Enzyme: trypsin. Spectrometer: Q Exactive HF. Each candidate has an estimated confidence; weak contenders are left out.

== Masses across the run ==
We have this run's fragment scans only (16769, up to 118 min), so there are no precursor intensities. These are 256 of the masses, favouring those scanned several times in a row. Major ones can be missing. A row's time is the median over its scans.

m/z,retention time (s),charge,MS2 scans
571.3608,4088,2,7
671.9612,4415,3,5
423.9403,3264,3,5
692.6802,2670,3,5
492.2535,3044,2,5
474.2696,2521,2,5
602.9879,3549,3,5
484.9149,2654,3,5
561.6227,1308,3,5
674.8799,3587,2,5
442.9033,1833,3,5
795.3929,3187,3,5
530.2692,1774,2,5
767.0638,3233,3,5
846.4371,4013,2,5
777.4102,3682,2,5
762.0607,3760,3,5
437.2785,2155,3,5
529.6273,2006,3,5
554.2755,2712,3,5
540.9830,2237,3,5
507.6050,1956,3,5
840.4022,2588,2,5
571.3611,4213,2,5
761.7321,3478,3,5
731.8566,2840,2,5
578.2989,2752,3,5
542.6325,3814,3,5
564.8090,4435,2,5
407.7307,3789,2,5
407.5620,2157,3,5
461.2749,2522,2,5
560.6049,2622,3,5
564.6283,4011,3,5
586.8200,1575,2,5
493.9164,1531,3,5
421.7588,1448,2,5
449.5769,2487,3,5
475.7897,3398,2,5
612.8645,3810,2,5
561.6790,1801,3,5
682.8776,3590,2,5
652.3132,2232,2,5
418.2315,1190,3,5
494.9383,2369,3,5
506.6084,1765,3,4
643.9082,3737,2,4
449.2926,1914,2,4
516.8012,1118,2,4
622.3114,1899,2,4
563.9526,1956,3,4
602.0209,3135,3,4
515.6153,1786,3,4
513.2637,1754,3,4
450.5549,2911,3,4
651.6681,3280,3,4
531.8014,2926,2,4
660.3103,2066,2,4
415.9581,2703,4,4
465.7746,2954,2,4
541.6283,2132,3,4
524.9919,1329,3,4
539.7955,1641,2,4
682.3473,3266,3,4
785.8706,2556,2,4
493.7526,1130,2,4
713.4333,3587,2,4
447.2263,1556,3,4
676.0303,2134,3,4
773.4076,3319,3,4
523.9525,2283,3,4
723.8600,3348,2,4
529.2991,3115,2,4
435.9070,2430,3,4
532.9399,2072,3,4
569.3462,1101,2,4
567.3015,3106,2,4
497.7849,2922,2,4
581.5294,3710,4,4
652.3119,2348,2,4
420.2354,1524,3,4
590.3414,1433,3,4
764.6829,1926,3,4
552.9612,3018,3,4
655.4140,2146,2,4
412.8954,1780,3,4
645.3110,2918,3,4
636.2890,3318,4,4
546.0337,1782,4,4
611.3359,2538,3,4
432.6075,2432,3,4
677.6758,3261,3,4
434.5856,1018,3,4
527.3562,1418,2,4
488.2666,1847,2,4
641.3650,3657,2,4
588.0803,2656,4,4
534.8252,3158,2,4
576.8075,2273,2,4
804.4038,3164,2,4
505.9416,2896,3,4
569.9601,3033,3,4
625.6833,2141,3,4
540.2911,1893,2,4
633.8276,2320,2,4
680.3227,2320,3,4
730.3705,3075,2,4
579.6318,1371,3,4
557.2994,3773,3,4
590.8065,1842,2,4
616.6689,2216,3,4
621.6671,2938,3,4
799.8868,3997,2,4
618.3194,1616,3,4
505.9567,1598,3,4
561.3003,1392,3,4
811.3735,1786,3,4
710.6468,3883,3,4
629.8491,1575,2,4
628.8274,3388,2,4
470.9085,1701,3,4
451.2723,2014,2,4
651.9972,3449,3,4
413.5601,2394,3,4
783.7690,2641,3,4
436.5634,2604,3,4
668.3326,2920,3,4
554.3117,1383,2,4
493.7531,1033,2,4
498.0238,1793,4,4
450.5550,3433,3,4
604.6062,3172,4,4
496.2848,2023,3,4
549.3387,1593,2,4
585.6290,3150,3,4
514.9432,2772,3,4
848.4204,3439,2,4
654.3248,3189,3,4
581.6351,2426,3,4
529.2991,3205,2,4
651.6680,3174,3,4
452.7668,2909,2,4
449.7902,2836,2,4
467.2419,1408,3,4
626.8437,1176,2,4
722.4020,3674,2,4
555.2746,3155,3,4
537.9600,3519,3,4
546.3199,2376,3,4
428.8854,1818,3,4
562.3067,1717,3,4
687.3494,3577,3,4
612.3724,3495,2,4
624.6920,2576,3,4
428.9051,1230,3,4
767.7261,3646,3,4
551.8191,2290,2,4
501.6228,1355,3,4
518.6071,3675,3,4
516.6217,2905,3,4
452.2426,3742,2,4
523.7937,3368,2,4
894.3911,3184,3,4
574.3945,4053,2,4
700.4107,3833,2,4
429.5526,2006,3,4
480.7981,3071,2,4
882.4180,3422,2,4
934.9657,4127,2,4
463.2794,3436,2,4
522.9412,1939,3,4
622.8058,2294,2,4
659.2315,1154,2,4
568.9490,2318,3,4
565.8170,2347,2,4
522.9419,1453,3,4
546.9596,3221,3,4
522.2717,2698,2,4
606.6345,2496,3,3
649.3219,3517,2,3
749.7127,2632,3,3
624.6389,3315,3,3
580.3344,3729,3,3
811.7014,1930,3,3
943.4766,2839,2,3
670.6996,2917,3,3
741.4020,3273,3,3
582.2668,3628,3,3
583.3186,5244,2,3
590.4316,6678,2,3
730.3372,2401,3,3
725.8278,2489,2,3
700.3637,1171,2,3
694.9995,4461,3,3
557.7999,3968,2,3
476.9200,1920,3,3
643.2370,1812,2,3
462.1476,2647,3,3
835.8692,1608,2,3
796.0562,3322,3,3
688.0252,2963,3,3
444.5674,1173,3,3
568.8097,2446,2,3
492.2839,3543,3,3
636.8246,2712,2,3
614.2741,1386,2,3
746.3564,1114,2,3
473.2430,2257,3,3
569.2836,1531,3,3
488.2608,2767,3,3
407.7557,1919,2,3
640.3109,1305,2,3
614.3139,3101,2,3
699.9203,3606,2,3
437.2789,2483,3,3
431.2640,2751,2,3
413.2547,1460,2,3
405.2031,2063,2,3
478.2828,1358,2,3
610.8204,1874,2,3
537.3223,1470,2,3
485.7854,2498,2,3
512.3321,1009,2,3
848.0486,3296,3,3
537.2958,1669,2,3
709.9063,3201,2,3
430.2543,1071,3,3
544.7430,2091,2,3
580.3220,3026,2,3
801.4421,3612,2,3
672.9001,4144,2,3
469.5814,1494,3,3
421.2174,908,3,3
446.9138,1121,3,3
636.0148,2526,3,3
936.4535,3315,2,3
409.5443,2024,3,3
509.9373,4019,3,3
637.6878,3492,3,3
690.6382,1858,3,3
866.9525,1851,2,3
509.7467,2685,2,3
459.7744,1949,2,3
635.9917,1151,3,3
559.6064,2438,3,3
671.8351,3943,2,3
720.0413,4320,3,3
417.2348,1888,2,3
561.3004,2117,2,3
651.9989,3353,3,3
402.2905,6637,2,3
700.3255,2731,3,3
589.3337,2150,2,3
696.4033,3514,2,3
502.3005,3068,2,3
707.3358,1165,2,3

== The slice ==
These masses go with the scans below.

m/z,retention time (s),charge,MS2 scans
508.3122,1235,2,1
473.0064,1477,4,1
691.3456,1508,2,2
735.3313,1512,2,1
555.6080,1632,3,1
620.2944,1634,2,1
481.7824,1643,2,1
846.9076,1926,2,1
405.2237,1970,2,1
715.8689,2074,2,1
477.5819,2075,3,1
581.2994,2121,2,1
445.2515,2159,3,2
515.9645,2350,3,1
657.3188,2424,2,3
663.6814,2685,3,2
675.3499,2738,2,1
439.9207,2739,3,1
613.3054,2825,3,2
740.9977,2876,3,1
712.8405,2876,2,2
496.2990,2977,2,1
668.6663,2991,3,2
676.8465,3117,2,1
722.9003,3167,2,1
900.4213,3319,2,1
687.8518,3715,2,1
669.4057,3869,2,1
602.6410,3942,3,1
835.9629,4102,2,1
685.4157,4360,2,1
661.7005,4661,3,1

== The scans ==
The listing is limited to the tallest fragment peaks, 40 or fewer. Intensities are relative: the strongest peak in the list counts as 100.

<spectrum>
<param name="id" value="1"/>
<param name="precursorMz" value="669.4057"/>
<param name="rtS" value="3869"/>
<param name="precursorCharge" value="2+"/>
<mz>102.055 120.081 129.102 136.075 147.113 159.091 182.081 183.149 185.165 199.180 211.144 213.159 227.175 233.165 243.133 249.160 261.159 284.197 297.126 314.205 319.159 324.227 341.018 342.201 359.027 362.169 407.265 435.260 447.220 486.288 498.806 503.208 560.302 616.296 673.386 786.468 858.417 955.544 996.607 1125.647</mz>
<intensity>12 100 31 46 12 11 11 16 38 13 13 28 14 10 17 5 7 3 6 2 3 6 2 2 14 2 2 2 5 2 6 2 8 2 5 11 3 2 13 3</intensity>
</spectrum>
Rank 1: VLEPILLIQGDK - confident
Peak assignments: y1 at 147.113, y3 at 319.159, y4 at 447.220, y5 at 560.302, y6 at 673.386, y7 at 786.468, y9 at 996.607, y9 2+ at 498.806, y10 at 1125.647, b2 at 213.159, b3 at 342.201, y1-H2O at 129.102, a2 at 185.165, a3 at 314.205, internal-PIL at 324.227, E immonium at 102.055

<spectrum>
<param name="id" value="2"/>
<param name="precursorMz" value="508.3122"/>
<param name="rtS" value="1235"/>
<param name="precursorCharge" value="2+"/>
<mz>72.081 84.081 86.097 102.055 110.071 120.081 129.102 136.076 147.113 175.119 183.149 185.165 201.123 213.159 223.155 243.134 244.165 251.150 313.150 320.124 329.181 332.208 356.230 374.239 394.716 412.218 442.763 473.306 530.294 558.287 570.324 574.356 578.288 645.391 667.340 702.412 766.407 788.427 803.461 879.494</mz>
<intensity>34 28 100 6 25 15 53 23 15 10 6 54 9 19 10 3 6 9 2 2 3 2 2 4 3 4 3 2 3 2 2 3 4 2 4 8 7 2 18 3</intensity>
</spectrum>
Rank 1: LVTGATVQVK - confident
Peak assignments: y1 at 147.113, y3 at 374.239, y4 at 473.306, y5 at 574.356, y6 at 645.391, y7 at 702.412, y8 at 803.461, b2 at 213.159, y1-H2O at 129.102, y3-H2O at 356.230, y9-H2O 2+ at 442.763, a2 at 185.165, internal-VT at 201.123, internal-TVQ at 329.181, V immonium at 72.081, K-NH3 immonium at 84.081, L/I immonium at 86.097

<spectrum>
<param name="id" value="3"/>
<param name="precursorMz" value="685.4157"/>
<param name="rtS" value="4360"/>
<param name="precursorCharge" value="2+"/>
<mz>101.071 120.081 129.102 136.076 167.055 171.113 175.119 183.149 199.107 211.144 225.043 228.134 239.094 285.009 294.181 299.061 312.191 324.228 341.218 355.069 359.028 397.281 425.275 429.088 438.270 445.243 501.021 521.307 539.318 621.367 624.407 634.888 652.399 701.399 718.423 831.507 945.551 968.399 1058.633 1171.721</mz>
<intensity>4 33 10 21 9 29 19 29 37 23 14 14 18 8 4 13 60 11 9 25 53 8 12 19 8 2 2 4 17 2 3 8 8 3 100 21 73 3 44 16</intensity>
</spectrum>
Rank 1: no confident match

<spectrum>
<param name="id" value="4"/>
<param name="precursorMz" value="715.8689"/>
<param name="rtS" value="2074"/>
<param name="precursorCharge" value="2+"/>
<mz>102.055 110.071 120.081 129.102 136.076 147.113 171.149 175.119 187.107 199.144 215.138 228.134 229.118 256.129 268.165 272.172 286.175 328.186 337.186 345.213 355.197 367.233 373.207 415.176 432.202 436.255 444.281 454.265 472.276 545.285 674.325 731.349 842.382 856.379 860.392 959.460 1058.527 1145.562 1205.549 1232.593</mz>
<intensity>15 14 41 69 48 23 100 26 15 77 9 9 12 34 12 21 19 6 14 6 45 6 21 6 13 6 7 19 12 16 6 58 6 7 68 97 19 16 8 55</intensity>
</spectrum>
Rank 1: VVSSVVEGELC[+57.0215]PR - confident
Peak assignments: y1 at 175.119, y2 at 272.172, y3 at 432.202, y4 at 545.285, y5 at 674.325, y6 at 731.349, y7 at 860.392, y8 at 959.460, y9 at 1058.527, y10 at 1145.562, y11 at 1232.593, b2 at 199.144, b3 at 286.175, b4 at 373.207, b5 at 472.276, y3-NH3 at 415.176, y7-H2O at 842.382, b3-H2O at 268.165, b4-H2O at 355.197, b5-H2O at 454.265, a2 at 171.149, a4 at 345.213, a5 at 444.281, internal-VS at 187.107, internal-VE at 229.118, internal-VVE at 328.186, E immonium at 102.055

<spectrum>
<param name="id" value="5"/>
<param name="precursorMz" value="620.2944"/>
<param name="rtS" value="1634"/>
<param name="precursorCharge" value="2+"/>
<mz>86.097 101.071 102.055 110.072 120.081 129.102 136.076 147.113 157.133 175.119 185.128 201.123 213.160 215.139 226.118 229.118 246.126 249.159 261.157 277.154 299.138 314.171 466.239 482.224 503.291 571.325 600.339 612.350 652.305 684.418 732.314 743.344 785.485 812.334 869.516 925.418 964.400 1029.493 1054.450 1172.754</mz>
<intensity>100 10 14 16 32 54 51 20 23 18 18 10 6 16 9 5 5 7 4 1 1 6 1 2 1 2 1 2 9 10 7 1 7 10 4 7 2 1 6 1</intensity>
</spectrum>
Rank 1: AIELC[+57.0215]GEYQR at M+1 - possible; or ALELC[+57.0215]GEYQR at M+1 - possible
Peak assignments (first sequence): y1 at 175.119, y3 at 466.239, y5 at 652.305, y6 at 812.334, y7 at 925.418, b2 at 185.128, b3 at 314.171, a2 at 157.133, L/I immonium at 86.097, Q immonium at 101.071, E immonium at 102.055, Y immonium at 136.076

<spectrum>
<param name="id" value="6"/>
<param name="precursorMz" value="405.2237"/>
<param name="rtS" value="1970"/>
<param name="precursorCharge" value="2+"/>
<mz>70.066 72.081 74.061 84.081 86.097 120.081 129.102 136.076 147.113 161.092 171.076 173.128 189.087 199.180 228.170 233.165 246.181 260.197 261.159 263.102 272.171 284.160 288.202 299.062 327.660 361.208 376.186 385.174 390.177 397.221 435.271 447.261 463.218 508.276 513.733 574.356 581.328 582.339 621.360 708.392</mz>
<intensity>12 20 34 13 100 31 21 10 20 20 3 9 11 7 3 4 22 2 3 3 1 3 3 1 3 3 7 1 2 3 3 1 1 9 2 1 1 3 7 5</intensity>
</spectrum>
Rank 1: TSLFDVK - probable
Peak assignments: y1 at 147.113, y2 at 246.181, y3 at 361.208, y4 at 508.276, y5 at 621.360, y6 at 708.392, b2 at 189.087, y1-H2O at 129.102, y2-H2O at 228.170, b2-H2O at 171.076, b3-H2O at 284.160, a1 at 74.061, a2 at 161.092, internal-LF-CO at 233.165, internal-LF at 261.159, internal-FD at 263.102, internal-LFD at 376.186, internal-SLFD at 463.218, V immonium at 72.081, K-NH3 immonium at 84.081, L/I immonium at 86.097, F immonium at 120.081

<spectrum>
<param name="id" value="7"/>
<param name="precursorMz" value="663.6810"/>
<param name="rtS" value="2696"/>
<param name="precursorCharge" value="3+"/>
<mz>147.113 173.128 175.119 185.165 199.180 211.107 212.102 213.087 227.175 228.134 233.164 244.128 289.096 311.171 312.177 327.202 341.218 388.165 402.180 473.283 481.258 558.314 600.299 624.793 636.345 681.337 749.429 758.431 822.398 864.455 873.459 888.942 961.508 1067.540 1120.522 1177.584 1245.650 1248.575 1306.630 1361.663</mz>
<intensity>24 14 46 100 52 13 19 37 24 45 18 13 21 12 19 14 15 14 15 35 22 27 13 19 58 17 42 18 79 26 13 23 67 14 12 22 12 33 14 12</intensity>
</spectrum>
Rank 1: VINLDKESEPDIYNAIR - confident
Peak assignments: y1 at 175.119, y4 at 473.283, y5 at 636.345, y6 at 749.429, y7 at 864.455, y8 at 961.508, y8 2+ at 481.258, y10 at 1177.584, y11 at 1306.630, y15 2+ at 888.942, b3 at 327.202, a2 at 185.165, internal-PD at 213.087, internal-IN at 228.134, internal-DK at 244.128, internal-INL at 341.218

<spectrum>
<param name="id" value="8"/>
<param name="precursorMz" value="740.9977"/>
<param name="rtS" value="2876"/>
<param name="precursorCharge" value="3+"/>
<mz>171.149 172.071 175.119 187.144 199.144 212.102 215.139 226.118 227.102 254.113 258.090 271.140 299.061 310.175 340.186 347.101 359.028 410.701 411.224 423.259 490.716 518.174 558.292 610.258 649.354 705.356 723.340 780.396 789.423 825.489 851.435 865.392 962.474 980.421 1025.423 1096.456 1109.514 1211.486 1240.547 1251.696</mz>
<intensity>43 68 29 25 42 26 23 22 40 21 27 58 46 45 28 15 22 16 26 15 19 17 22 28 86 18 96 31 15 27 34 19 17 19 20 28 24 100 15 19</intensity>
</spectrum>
Rank 1: no confident match

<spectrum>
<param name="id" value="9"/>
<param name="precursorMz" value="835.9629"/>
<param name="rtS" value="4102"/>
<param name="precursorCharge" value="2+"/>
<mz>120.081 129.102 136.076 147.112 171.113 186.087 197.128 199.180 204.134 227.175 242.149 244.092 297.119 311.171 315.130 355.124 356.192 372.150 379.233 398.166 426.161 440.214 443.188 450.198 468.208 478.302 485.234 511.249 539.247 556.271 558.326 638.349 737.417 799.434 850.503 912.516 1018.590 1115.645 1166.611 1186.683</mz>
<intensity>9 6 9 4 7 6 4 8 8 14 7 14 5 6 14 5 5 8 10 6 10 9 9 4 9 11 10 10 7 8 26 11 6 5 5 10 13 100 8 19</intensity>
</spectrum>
Rank 1: LGANEAPPAIVSSFLGK - confident
Peak assignments: y1 at 147.112, y2 at 204.134, y6 at 638.349, y7 at 737.417, y8 at 850.503, y10 at 1018.590, y11 at 1115.645, y11 2+ at 558.326, y12 at 1186.683, b2 at 171.113, b3 at 242.149, b4 at 356.192, b5 at 485.234, b6 at 556.271, y1-H2O at 129.102, b5-NH3 at 468.208, b6-NH3 at 539.247, internal-AN at 186.087, internal-NE at 244.092, internal-ANE-H2O at 297.119, internal-ANE at 315.130, internal-GANE at 372.150, internal-PPAI at 379.233, internal-PPAIV at 478.302, F immonium at 120.081

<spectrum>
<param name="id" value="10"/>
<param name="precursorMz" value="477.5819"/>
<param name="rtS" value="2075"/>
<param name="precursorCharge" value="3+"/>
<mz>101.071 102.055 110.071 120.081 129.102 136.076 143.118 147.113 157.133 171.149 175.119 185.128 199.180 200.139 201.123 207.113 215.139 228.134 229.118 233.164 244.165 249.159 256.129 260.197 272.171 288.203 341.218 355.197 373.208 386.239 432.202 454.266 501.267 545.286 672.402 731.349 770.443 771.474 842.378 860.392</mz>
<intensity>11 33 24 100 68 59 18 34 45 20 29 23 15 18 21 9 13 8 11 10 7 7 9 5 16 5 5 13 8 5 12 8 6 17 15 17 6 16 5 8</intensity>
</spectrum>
Same neutral mass as scan 4, in a different charge state and at about the same time. The peaks in common include scan 4's b4, y1, y2, y3, y4, y6 and y7.
Rank 1: VVSSVVEGELC[+57.0215]PR - confident
Peak assignments: y1 at 175.119, y2 at 272.171, y3 at 432.202, y4 at 545.286, y6 at 731.349, y7 at 860.392, b4 at 373.208, y7-H2O at 842.378, b4-H2O at 355.197, b5-H2O at 454.266, a2 at 171.149, E immonium at 102.055

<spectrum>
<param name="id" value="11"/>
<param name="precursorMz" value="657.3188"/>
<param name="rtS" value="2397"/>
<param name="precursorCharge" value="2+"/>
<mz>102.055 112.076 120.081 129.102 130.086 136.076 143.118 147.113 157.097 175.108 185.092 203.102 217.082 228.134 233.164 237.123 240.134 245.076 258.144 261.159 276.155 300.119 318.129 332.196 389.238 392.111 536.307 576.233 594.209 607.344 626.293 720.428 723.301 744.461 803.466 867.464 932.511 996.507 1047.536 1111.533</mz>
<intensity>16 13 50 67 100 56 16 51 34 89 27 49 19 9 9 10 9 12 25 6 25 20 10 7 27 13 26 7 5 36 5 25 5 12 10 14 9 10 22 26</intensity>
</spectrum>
Rank 1: not identified

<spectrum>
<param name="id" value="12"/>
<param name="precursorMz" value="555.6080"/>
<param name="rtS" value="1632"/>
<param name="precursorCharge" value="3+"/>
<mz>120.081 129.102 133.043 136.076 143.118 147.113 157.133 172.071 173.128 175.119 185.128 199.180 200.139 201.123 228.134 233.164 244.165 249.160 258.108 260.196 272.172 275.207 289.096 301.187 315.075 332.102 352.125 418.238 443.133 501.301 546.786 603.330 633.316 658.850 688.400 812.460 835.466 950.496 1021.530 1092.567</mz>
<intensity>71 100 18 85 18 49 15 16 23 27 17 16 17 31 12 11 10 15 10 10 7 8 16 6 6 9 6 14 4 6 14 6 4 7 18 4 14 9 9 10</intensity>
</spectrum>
Rank 1: GNC[+57.0215]QIAADFGENIKK - confident
Peak assignments: y1 at 147.113, y2 at 275.207, y6 at 688.400, y7 at 835.466, y7 2+ at 418.238, y8 at 950.496, y9 at 1021.530, y10 at 1092.567, y10 2+ at 546.786, y11 2+ at 603.330, b2 at 172.071, b3 at 332.102, y1-H2O at 129.102, y12-NH3 2+ at 658.850, b3-NH3 at 315.075, b4-NH3 at 443.133, internal-AAD at 258.108, F immonium at 120.081, C(cam) immonium at 133.043

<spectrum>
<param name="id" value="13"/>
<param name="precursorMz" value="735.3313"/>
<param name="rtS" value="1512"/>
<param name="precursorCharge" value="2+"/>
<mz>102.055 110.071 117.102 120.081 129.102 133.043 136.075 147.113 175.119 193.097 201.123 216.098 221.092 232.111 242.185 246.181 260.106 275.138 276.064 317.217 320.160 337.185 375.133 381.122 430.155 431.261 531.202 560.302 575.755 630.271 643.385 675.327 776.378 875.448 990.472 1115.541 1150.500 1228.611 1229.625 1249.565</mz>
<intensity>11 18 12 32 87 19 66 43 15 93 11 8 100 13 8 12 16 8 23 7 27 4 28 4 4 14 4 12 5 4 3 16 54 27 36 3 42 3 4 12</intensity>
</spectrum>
Rank 1: GYVC[+57.0215]DVTDENAVK - confident
Peak assignments: y1 at 147.113, y2 at 246.181, y3 at 317.217, y4 at 431.261, y5 at 560.302, y6 at 675.327, y7 at 776.378, y8 at 875.448, y9 at 990.472, y10 at 1150.500, y10 2+ at 575.755, y11 at 1249.565, b2 at 221.092, b3 at 320.160, y1-H2O at 129.102, a2 at 193.097, internal-VT at 201.123, internal-VC[+57.0215]-CO at 232.111, internal-VC[+57.0215] at 260.106, internal-C[+57.0215]D at 276.064, internal-VC[+57.0215]D at 375.133, internal-DENA at 430.155, E immonium at 102.055, C(cam) immonium at 133.043, Y immonium at 136.075

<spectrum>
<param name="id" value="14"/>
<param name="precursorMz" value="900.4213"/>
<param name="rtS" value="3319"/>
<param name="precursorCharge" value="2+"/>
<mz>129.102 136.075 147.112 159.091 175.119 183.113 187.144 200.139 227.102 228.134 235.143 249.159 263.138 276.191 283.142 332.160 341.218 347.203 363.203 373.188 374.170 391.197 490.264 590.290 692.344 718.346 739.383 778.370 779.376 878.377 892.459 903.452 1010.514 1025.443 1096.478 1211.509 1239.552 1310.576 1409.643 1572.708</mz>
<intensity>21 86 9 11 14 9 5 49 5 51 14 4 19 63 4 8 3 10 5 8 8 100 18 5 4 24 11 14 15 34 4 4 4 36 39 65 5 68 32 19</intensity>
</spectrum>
Rank 1: NLYVVDAFC[+57.0215]GANEATR - confident
Peak assignments: y1 at 175.119, y3 at 347.203, y5 at 590.290, y7 at 718.346, y8 at 878.377, y9 at 1025.443, y10 at 1096.478, y11 at 1211.509, y12 at 1310.576, y13 at 1409.643, y14 at 1572.708, b2 at 228.134, b3 at 391.197, b4 at 490.264, b3-H2O at 373.188, b3-NH3 at 374.170, a2 at 200.139, a3 at 363.203, internal-YV-CO at 235.143, internal-YV at 263.138, Y immonium at 136.075

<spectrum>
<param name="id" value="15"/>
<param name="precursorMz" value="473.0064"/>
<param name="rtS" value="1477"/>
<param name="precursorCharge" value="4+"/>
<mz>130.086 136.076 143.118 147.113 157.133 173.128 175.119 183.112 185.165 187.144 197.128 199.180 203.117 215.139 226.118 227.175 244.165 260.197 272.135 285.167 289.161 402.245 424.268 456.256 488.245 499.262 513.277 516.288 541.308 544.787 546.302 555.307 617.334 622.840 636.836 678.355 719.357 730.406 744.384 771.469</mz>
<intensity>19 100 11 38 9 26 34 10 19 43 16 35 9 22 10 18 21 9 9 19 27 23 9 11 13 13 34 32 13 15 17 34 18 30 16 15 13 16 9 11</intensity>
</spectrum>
Rank 1: R[+14.0157]NLDIERPTYTNLNR - possible; or RNLD[+14.0157]IERPTYTNLNR - unlikely
Peak assignments (first sequence): y1 at 175.119, y2 at 289.161, y3 at 402.245, y4 at 516.288, y5 at 617.334, b2 at 285.167, b4 at 513.277, b7 2+ at 456.256, b9 2+ at 555.307, b10 2+ at 636.836, b12 2+ at 744.384, y2-NH3 at 272.135, y4-NH3 at 499.262, b9-H2O 2+ at 546.302, b11-H2O 2+ at 678.355, Y immonium at 136.076

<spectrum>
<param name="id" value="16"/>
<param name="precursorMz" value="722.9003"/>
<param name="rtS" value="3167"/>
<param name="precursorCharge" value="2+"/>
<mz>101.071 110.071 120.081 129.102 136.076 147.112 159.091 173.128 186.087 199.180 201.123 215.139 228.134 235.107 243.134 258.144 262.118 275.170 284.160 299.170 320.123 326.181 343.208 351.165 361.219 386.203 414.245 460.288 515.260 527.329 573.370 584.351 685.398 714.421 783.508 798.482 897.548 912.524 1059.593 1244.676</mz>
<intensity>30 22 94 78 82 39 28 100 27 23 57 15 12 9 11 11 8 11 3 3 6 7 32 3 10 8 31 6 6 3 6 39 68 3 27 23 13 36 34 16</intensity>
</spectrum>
Rank 1: SIGQFNLTGIAPAR - confident
Peak assignments: y3 at 343.208, y4 at 414.245, y5 at 527.329, y6 at 584.351, y7 at 685.398, y8 at 798.482, y9 at 912.524, y10 at 1059.593, y12 at 1244.676, b2 at 201.123, b3 at 258.144, b4 at 386.203, y3-NH3 at 326.181, b5-H2O at 515.260, a2 at 173.128, internal-GQ at 186.087, internal-LT at 215.139, internal-NL at 228.134, internal-FN at 262.118, internal-IGQ at 299.170, Q immonium at 101.071, F immonium at 120.081

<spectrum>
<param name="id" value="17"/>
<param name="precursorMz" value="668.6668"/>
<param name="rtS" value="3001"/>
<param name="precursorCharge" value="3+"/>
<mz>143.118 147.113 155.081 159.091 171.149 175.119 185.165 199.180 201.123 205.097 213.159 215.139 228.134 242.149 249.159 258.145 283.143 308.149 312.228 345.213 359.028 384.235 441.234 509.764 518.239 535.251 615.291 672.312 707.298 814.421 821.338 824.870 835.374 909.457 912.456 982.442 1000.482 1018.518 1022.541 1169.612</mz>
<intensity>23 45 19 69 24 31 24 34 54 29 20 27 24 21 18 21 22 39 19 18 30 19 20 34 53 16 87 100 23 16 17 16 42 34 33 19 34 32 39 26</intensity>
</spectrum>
Rank 1: FGM[+15.9949]SPSKGVLFYGPPGC[+57.0215]GK at M+2 - probable
Peak assignments: y1 at 147.113, y5 at 518.239, y6 at 615.291, y6 2+ at 308.149, y7 at 672.312, y8 at 835.374, y9 at 982.442, b2 at 205.097

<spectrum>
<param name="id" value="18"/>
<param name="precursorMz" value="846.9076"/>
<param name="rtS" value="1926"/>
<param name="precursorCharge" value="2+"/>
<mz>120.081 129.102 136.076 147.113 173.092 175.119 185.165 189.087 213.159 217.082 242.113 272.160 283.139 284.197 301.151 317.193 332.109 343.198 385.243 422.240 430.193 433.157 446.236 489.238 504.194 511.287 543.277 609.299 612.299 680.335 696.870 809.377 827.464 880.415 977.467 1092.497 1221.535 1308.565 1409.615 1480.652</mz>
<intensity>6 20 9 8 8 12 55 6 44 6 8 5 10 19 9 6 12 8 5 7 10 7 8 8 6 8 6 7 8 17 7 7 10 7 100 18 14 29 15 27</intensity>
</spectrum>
Rank 1: VIATSEDPAEAYEAAR - confident
Peak assignments: y1 at 175.119, y3 at 317.193, y4 at 446.236, y5 at 609.299, y6 at 680.335, y7 at 809.377, y8 at 880.415, y9 at 977.467, y9 2+ at 489.238, y10 at 1092.497, y11 at 1221.535, y12 at 1308.565, y13 at 1409.615, y14 at 1480.652, b2 at 213.159, b3 at 284.197, b4 at 385.243, a2 at 185.165, internal-AT at 173.092, internal-TS at 189.087, internal-SE at 217.082, internal-SED at 332.109, internal-TSED at 433.157, Y immonium at 136.076

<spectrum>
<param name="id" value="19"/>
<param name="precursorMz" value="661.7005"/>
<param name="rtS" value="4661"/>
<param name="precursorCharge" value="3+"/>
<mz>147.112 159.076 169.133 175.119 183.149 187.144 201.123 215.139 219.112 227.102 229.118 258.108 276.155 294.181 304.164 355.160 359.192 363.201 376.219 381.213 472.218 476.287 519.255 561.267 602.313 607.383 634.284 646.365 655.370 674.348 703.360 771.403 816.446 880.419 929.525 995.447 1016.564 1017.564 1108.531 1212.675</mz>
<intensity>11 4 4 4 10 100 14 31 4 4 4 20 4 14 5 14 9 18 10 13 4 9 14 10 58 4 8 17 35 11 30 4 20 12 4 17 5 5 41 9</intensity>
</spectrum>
Rank 1: ADAFGVLPPVSILTPEQTK - confident
Peak assignments: y1 at 147.112, y3 at 376.219, y5 at 602.313, y6 at 703.360, y7 at 816.446, y8 at 929.525, y9 at 1016.564, y11 at 1212.675, y12 2+ at 655.370, b3 at 258.108, b6 at 561.267, b7 at 674.348, b8 at 771.403, y3-NH3 at 359.192, y12-H2O 2+ at 646.365, a2 at 159.076, internal-LT-CO at 187.144, internal-SI at 201.123, internal-LT at 215.139, internal-AF at 219.112, internal-PE at 227.102, internal-PPV at 294.181, internal-FGV at 304.164, internal-PEQ at 355.160, internal-PPVS at 381.213, internal-PPVSIL at 607.383, y9 M+1 at 1017.564

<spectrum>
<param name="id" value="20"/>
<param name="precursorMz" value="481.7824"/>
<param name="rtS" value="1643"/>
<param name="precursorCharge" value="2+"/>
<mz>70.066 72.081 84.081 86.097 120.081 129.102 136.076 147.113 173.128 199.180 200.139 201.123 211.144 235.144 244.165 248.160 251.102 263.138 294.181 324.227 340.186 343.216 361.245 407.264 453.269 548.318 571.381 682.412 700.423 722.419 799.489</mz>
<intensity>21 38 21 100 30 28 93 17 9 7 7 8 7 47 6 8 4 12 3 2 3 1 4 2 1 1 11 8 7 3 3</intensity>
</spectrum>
Rank 1: YVEPLITK - confident
Peak assignments: y1 at 147.113, y2 at 248.160, y3 at 361.245, y5 at 571.381, y6 at 700.423, y7 at 799.489, b2 at 263.138, y1-H2O at 129.102, y6-H2O at 682.412, a2 at 235.144, internal-PL at 211.144, internal-PLI at 324.227, internal-EPL at 340.186, internal-EPLI at 453.269, P immonium at 70.066, V immonium at 72.081, K-NH3 immonium at 84.081, L/I immonium at 86.097, Y immonium at 136.076

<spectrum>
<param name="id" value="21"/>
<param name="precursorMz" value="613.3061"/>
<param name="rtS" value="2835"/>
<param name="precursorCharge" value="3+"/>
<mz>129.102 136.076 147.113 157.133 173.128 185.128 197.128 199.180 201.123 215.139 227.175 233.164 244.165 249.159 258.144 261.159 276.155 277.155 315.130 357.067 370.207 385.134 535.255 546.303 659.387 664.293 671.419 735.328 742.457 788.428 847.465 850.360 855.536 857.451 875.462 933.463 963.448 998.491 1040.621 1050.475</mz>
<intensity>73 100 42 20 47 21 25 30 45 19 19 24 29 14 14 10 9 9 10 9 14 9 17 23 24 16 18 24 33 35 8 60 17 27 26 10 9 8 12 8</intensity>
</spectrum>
Rank 1: FRELLESLDAEC[+57.0215]VEK - confident
Peak assignments: y1 at 147.113, y2 at 276.155, y4 at 535.255, y5 at 664.293, y6 at 735.328, y7 at 850.360, y8 at 963.448, y9 at 1050.475, b4 at 546.303, b5 at 659.387, b6 at 788.428, b7 at 875.462, y1-H2O at 129.102, y2-H2O at 258.144, b7-H2O at 857.451, a7 at 847.465

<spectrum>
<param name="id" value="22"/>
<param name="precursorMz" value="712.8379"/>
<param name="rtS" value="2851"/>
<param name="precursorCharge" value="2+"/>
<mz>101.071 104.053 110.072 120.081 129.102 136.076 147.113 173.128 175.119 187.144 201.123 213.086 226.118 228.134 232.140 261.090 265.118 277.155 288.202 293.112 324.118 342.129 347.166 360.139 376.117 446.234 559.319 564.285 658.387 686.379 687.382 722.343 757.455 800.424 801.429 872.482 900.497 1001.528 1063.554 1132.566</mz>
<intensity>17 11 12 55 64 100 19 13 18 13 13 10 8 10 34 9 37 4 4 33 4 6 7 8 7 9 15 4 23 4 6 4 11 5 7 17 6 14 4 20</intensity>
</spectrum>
Rank 1: YEMEDVVIVDGR - confident
Peak assignments: y1 at 175.119, y2 at 232.140, y3 at 347.166, y4 at 446.234, y5 at 559.319, y6 at 658.387, y7 at 757.455, y8 at 872.482, y9 at 1001.528, y10 at 1132.566, b2 at 293.112, a2 at 265.118, internal-EM at 261.090, internal-MED at 376.117, M immonium at 104.053, Y immonium at 136.076

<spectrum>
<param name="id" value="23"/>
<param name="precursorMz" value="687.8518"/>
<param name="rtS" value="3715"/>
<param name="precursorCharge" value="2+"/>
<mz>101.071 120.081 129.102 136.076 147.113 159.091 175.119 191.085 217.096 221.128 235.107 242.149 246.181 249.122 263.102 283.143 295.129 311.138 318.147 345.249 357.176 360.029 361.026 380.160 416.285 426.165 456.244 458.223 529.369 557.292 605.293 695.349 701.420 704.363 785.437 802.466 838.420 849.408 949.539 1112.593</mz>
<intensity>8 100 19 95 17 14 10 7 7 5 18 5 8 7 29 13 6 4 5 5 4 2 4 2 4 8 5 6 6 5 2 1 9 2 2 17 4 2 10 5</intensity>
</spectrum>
Rank 1: FDYFTGDLAVVK - confident
Peak assignments: y1 at 147.113, y2 at 246.181, y3 at 345.249, y4 at 416.285, y5 at 529.369, y7 at 701.420, y8 at 802.466, y9 at 949.539, y10 at 1112.593, b2 at 263.102, b3 at 426.165, y1-H2O at 129.102, y8-NH3 at 785.437, a2 at 235.107, internal-FT-CO at 221.128, internal-FT at 249.122, internal-YF-CO at 283.143, internal-YF at 311.138, internal-GDLA at 357.176, F immonium at 120.081, Y immonium at 136.076

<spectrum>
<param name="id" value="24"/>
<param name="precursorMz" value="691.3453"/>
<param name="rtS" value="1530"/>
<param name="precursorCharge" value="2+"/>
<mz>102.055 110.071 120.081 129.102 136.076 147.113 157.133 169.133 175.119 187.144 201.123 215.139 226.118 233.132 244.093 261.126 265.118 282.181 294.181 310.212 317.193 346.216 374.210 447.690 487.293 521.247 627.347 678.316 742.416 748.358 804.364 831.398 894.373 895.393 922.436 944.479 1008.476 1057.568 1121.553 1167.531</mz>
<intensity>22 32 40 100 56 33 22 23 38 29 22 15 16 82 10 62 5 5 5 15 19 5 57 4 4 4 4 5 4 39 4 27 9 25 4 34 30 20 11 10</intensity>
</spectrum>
Rank 1: M[+15.9949]IILM[+15.9949]GSATDAAR - confident
Peak assignments: y1 at 175.119, y3 at 317.193, y8 at 748.358, y9 at 895.393, y10 at 1008.476, y11 at 1121.553, b2 at 261.126, b3 at 374.210, b4 at 487.293, y9-CH4SO at 831.398, y10-CH4SO at 944.479, y11-CH4SO at 1057.568, b3-CH4SO at 310.212, a2 at 233.132, a3 at 346.216

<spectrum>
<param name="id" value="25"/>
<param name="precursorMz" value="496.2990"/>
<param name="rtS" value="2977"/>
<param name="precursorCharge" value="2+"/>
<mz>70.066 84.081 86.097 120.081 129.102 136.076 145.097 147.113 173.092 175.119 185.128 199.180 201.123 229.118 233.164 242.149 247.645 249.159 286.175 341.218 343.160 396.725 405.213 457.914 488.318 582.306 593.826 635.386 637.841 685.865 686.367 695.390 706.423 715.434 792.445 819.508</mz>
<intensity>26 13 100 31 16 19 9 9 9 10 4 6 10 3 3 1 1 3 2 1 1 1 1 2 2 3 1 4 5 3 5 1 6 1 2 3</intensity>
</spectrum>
Rank 1: TALAFVTLR - likely
Peak assignments: y1 at 175.119, y4 at 488.318, y5 at 635.386, y6 at 706.423, y7 at 819.508, b2 at 173.092, b3 at 286.175, a2 at 145.097, internal-AL at 185.128, internal-VT at 201.123, L/I immonium at 86.097, F immonium at 120.081

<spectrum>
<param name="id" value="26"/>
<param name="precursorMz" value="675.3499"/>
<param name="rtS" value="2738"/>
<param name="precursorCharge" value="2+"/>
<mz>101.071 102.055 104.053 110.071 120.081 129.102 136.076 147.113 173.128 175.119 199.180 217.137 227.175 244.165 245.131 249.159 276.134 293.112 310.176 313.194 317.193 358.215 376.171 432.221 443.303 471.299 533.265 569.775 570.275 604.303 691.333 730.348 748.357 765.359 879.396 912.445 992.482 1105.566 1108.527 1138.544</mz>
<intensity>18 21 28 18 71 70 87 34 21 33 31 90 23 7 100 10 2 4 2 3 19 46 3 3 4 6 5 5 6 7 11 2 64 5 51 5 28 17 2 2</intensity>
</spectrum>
Relative to scan 24, the neutral mass is about 31.99 Da lighter. The peaks in common include scan 24's y1, y3 and y8.
Rank 1: MIILMGSATDAAR - confident
Peak assignments: y1 at 175.119, y3 at 317.193, y4 at 432.221, y5 at 533.265, y6 at 604.303, y7 at 691.333, y8 at 748.357, y9 at 879.396, y10 at 992.482, y11 at 1105.566, b2 at 245.131, b3 at 358.215, b4 at 471.299, y8-H2O at 730.348, a2 at 217.137, a4 at 443.303, internal-II-CO at 199.180, internal-II at 227.175, M immonium at 104.053

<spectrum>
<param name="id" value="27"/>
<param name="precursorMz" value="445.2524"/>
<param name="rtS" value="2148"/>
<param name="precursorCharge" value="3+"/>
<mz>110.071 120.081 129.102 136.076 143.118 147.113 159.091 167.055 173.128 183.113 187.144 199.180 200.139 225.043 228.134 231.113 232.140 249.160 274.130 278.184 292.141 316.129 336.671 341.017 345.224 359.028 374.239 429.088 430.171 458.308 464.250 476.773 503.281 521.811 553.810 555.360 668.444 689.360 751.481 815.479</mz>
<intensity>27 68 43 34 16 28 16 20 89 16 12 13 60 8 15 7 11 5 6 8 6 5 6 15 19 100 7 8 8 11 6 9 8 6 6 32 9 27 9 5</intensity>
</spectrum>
Rank 1: NLGPHM[+15.9949]LPLIGR - confident
Peak assignments: y2 at 232.140, y3 at 345.224, y4 at 458.308, y5 at 555.360, y5 2+ at 278.184, y6 at 668.444, y7 at 815.479, y8 2+ at 476.773, y10 2+ at 553.810, b2 at 228.134, y7-CH4SO at 751.481, y10-CH4SO 2+ at 521.811, a2 at 200.139, internal-GPH at 292.141, H immonium at 110.071

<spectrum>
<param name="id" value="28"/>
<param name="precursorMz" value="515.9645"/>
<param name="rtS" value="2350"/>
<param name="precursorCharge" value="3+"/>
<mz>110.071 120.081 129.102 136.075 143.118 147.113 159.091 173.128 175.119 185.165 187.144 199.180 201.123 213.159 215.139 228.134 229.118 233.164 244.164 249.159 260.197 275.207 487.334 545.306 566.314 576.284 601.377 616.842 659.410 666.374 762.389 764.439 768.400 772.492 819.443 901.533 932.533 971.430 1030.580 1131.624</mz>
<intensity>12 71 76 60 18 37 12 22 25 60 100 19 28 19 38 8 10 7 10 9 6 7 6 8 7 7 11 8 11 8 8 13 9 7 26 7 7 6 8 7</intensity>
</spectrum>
Rank 1: TIVTTEEIAEIAKK - likely
Peak assignments: y1 at 147.113, y2 at 275.207, y6 at 659.410, y7 at 772.492, y8 at 901.533, y9 at 1030.580, y10 at 1131.624, y10 2+ at 566.314, y11 2+ at 616.842, y12 2+ at 666.374, b2 at 215.139, y1-H2O at 129.102, a2 at 187.144

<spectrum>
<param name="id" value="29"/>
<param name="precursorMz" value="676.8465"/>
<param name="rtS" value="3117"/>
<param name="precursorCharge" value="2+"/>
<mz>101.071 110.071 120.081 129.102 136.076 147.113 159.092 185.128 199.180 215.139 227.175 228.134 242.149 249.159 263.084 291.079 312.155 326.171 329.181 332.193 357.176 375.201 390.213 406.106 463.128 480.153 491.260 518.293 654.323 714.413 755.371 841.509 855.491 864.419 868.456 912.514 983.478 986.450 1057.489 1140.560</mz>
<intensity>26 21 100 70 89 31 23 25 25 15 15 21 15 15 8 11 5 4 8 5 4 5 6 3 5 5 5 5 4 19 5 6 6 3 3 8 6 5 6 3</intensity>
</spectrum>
Rank 1: GAIQDLTYTWGK - confident
Peak assignments: y1 at 147.113, y3 at 390.213, y4 at 491.260, y5 at 654.323, y6 at 755.371, y7 at 868.456, y8 at 983.478, b3 at 242.149, y1-H2O at 129.102, a2 at 101.071, internal-IQD at 357.176, Y immonium at 136.076, W immonium at 159.092

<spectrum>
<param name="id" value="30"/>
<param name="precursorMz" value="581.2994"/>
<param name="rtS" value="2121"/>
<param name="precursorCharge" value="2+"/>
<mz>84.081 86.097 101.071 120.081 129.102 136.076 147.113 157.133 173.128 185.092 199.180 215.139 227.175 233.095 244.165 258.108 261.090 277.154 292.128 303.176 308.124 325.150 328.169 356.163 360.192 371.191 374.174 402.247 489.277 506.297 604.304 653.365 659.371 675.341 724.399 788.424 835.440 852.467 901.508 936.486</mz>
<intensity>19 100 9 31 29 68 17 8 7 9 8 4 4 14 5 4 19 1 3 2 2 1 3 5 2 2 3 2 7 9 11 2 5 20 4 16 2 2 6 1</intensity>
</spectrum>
Rank 1: EMILADSVAGR - confident
Peak assignments: y3 at 303.176, y4 at 402.247, y5 at 489.277, y6 at 604.304, y7 at 675.341, y8 at 788.424, y9 at 901.508, b2 at 261.090, b3 at 374.174, b3-H2O at 356.163, a2 at 233.095, internal-IL-CO at 199.180, internal-IL at 227.175, L/I immonium at 86.097

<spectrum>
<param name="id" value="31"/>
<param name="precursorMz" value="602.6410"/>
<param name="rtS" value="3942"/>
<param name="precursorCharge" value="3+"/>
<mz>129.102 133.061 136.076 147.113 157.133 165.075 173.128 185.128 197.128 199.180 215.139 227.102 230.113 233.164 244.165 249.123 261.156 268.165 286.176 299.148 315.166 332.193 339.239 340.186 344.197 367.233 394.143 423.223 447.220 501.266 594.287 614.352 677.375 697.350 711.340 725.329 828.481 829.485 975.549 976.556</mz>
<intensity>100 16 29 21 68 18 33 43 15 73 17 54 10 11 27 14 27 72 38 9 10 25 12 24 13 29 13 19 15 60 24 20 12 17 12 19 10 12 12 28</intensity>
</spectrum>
Rank 1: ALTVPELTQQMFDAKN - confident
Peak assignments: y1 at 133.061, y2 at 261.156, y3 at 332.193, y4 at 447.220, y5 at 594.287, y6 at 725.329, y12 2+ at 711.340, b2 at 185.128, b3 at 286.176, y3-NH3 at 315.166, b3-H2O at 268.165, b4-H2O at 367.233, a2 at 157.133, internal-PEL at 340.186, internal-MFD at 394.143, internal-PELTQQ at 697.350

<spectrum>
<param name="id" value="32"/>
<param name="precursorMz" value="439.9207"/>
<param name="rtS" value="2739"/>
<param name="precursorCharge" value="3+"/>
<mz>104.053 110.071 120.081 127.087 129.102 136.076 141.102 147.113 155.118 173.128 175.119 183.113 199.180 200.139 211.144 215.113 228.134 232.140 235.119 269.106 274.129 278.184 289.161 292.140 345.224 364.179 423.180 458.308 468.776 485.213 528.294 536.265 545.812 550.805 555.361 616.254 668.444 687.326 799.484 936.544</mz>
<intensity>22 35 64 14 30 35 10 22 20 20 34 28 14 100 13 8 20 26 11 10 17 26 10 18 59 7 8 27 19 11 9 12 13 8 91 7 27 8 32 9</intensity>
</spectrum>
Compared with scan 27, the neutral mass is about 16.00 Da lighter. Shared peaks include scan 27's b2, y2, y3, y4, y5, y5 2+ and y6. Shifted by that mass, divided by the ion's charge: scan 27's y7 to 799.484, y8 2+ to 468.776, y10 2+ to 545.812.
Rank 1: NLGPHMLPLIGR - confident
Peak assignments: y1 at 175.119, y2 at 232.140, y3 at 345.224, y4 at 458.308, y5 at 555.361, y5 2+ at 278.184, y6 at 668.444, y7 at 799.484, y8 at 936.544, y8 2+ at 468.776, y10 2+ at 545.812, b2 at 228.134, y2-NH3 at 215.113, a2 at 200.139, internal-LP at 211.144, internal-PH at 235.119, internal-HM at 269.106, internal-GPH at 292.140, internal-GPHM at 423.180, M immonium at 104.053, H immonium at 110.071

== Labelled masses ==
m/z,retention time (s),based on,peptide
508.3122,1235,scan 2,LVTGATVQVK
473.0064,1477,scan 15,R[+14.0157]NLDIERPTYTNLNR (uncertain)
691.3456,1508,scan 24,M[+15.9949]IILM[+15.9949]GSATDAAR
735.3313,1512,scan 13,GYVC[+57.0215]DVTDENAVK
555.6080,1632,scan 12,GNC[+57.0215]QIAADFGENIKK
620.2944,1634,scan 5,AIELC[+57.0215]GEYQR at M+1 (I or L uncertain)
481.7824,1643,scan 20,YVEPLITK
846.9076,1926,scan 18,VIATSEDPAEAYEAAR
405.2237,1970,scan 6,TSLFDVK
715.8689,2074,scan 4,VVSSVVEGELC[+57.0215]PR
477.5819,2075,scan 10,VVSSVVEGELC[+57.0215]PR
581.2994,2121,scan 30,EMILADSVAGR
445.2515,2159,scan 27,NLGPHM[+15.9949]LPLIGR
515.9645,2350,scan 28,TIVTTEEIAEIAKK (uncertain)
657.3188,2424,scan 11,no label
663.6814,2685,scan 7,VINLDKESEPDIYNAIR
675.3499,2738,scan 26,MIILMGSATDAAR
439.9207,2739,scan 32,NLGPHMLPLIGR
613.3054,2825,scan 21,FRELLESLDAEC[+57.0215]VEK
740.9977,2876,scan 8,no label
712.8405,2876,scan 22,YEMEDVVIVDGR
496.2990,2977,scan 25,TALAFVTLR (uncertain)
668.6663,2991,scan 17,FGM[+15.9949]SPSKGVLFYGPPGC[+57.0215]GK at M+2
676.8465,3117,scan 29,GAIQDLTYTWGK
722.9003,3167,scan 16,SIGQFNLTGIAPAR
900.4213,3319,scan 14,NLYVVDAFC[+57.0215]GANEATR
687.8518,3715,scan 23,FDYFTGDLAVVK
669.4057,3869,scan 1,VLEPILLIQGDK
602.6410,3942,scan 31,ALTVPELTQQMFDAKN
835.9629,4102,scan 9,LGANEAPPAIVSSFLGK
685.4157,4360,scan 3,no label
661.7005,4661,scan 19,ADAFGVLPPVSILTPEQTK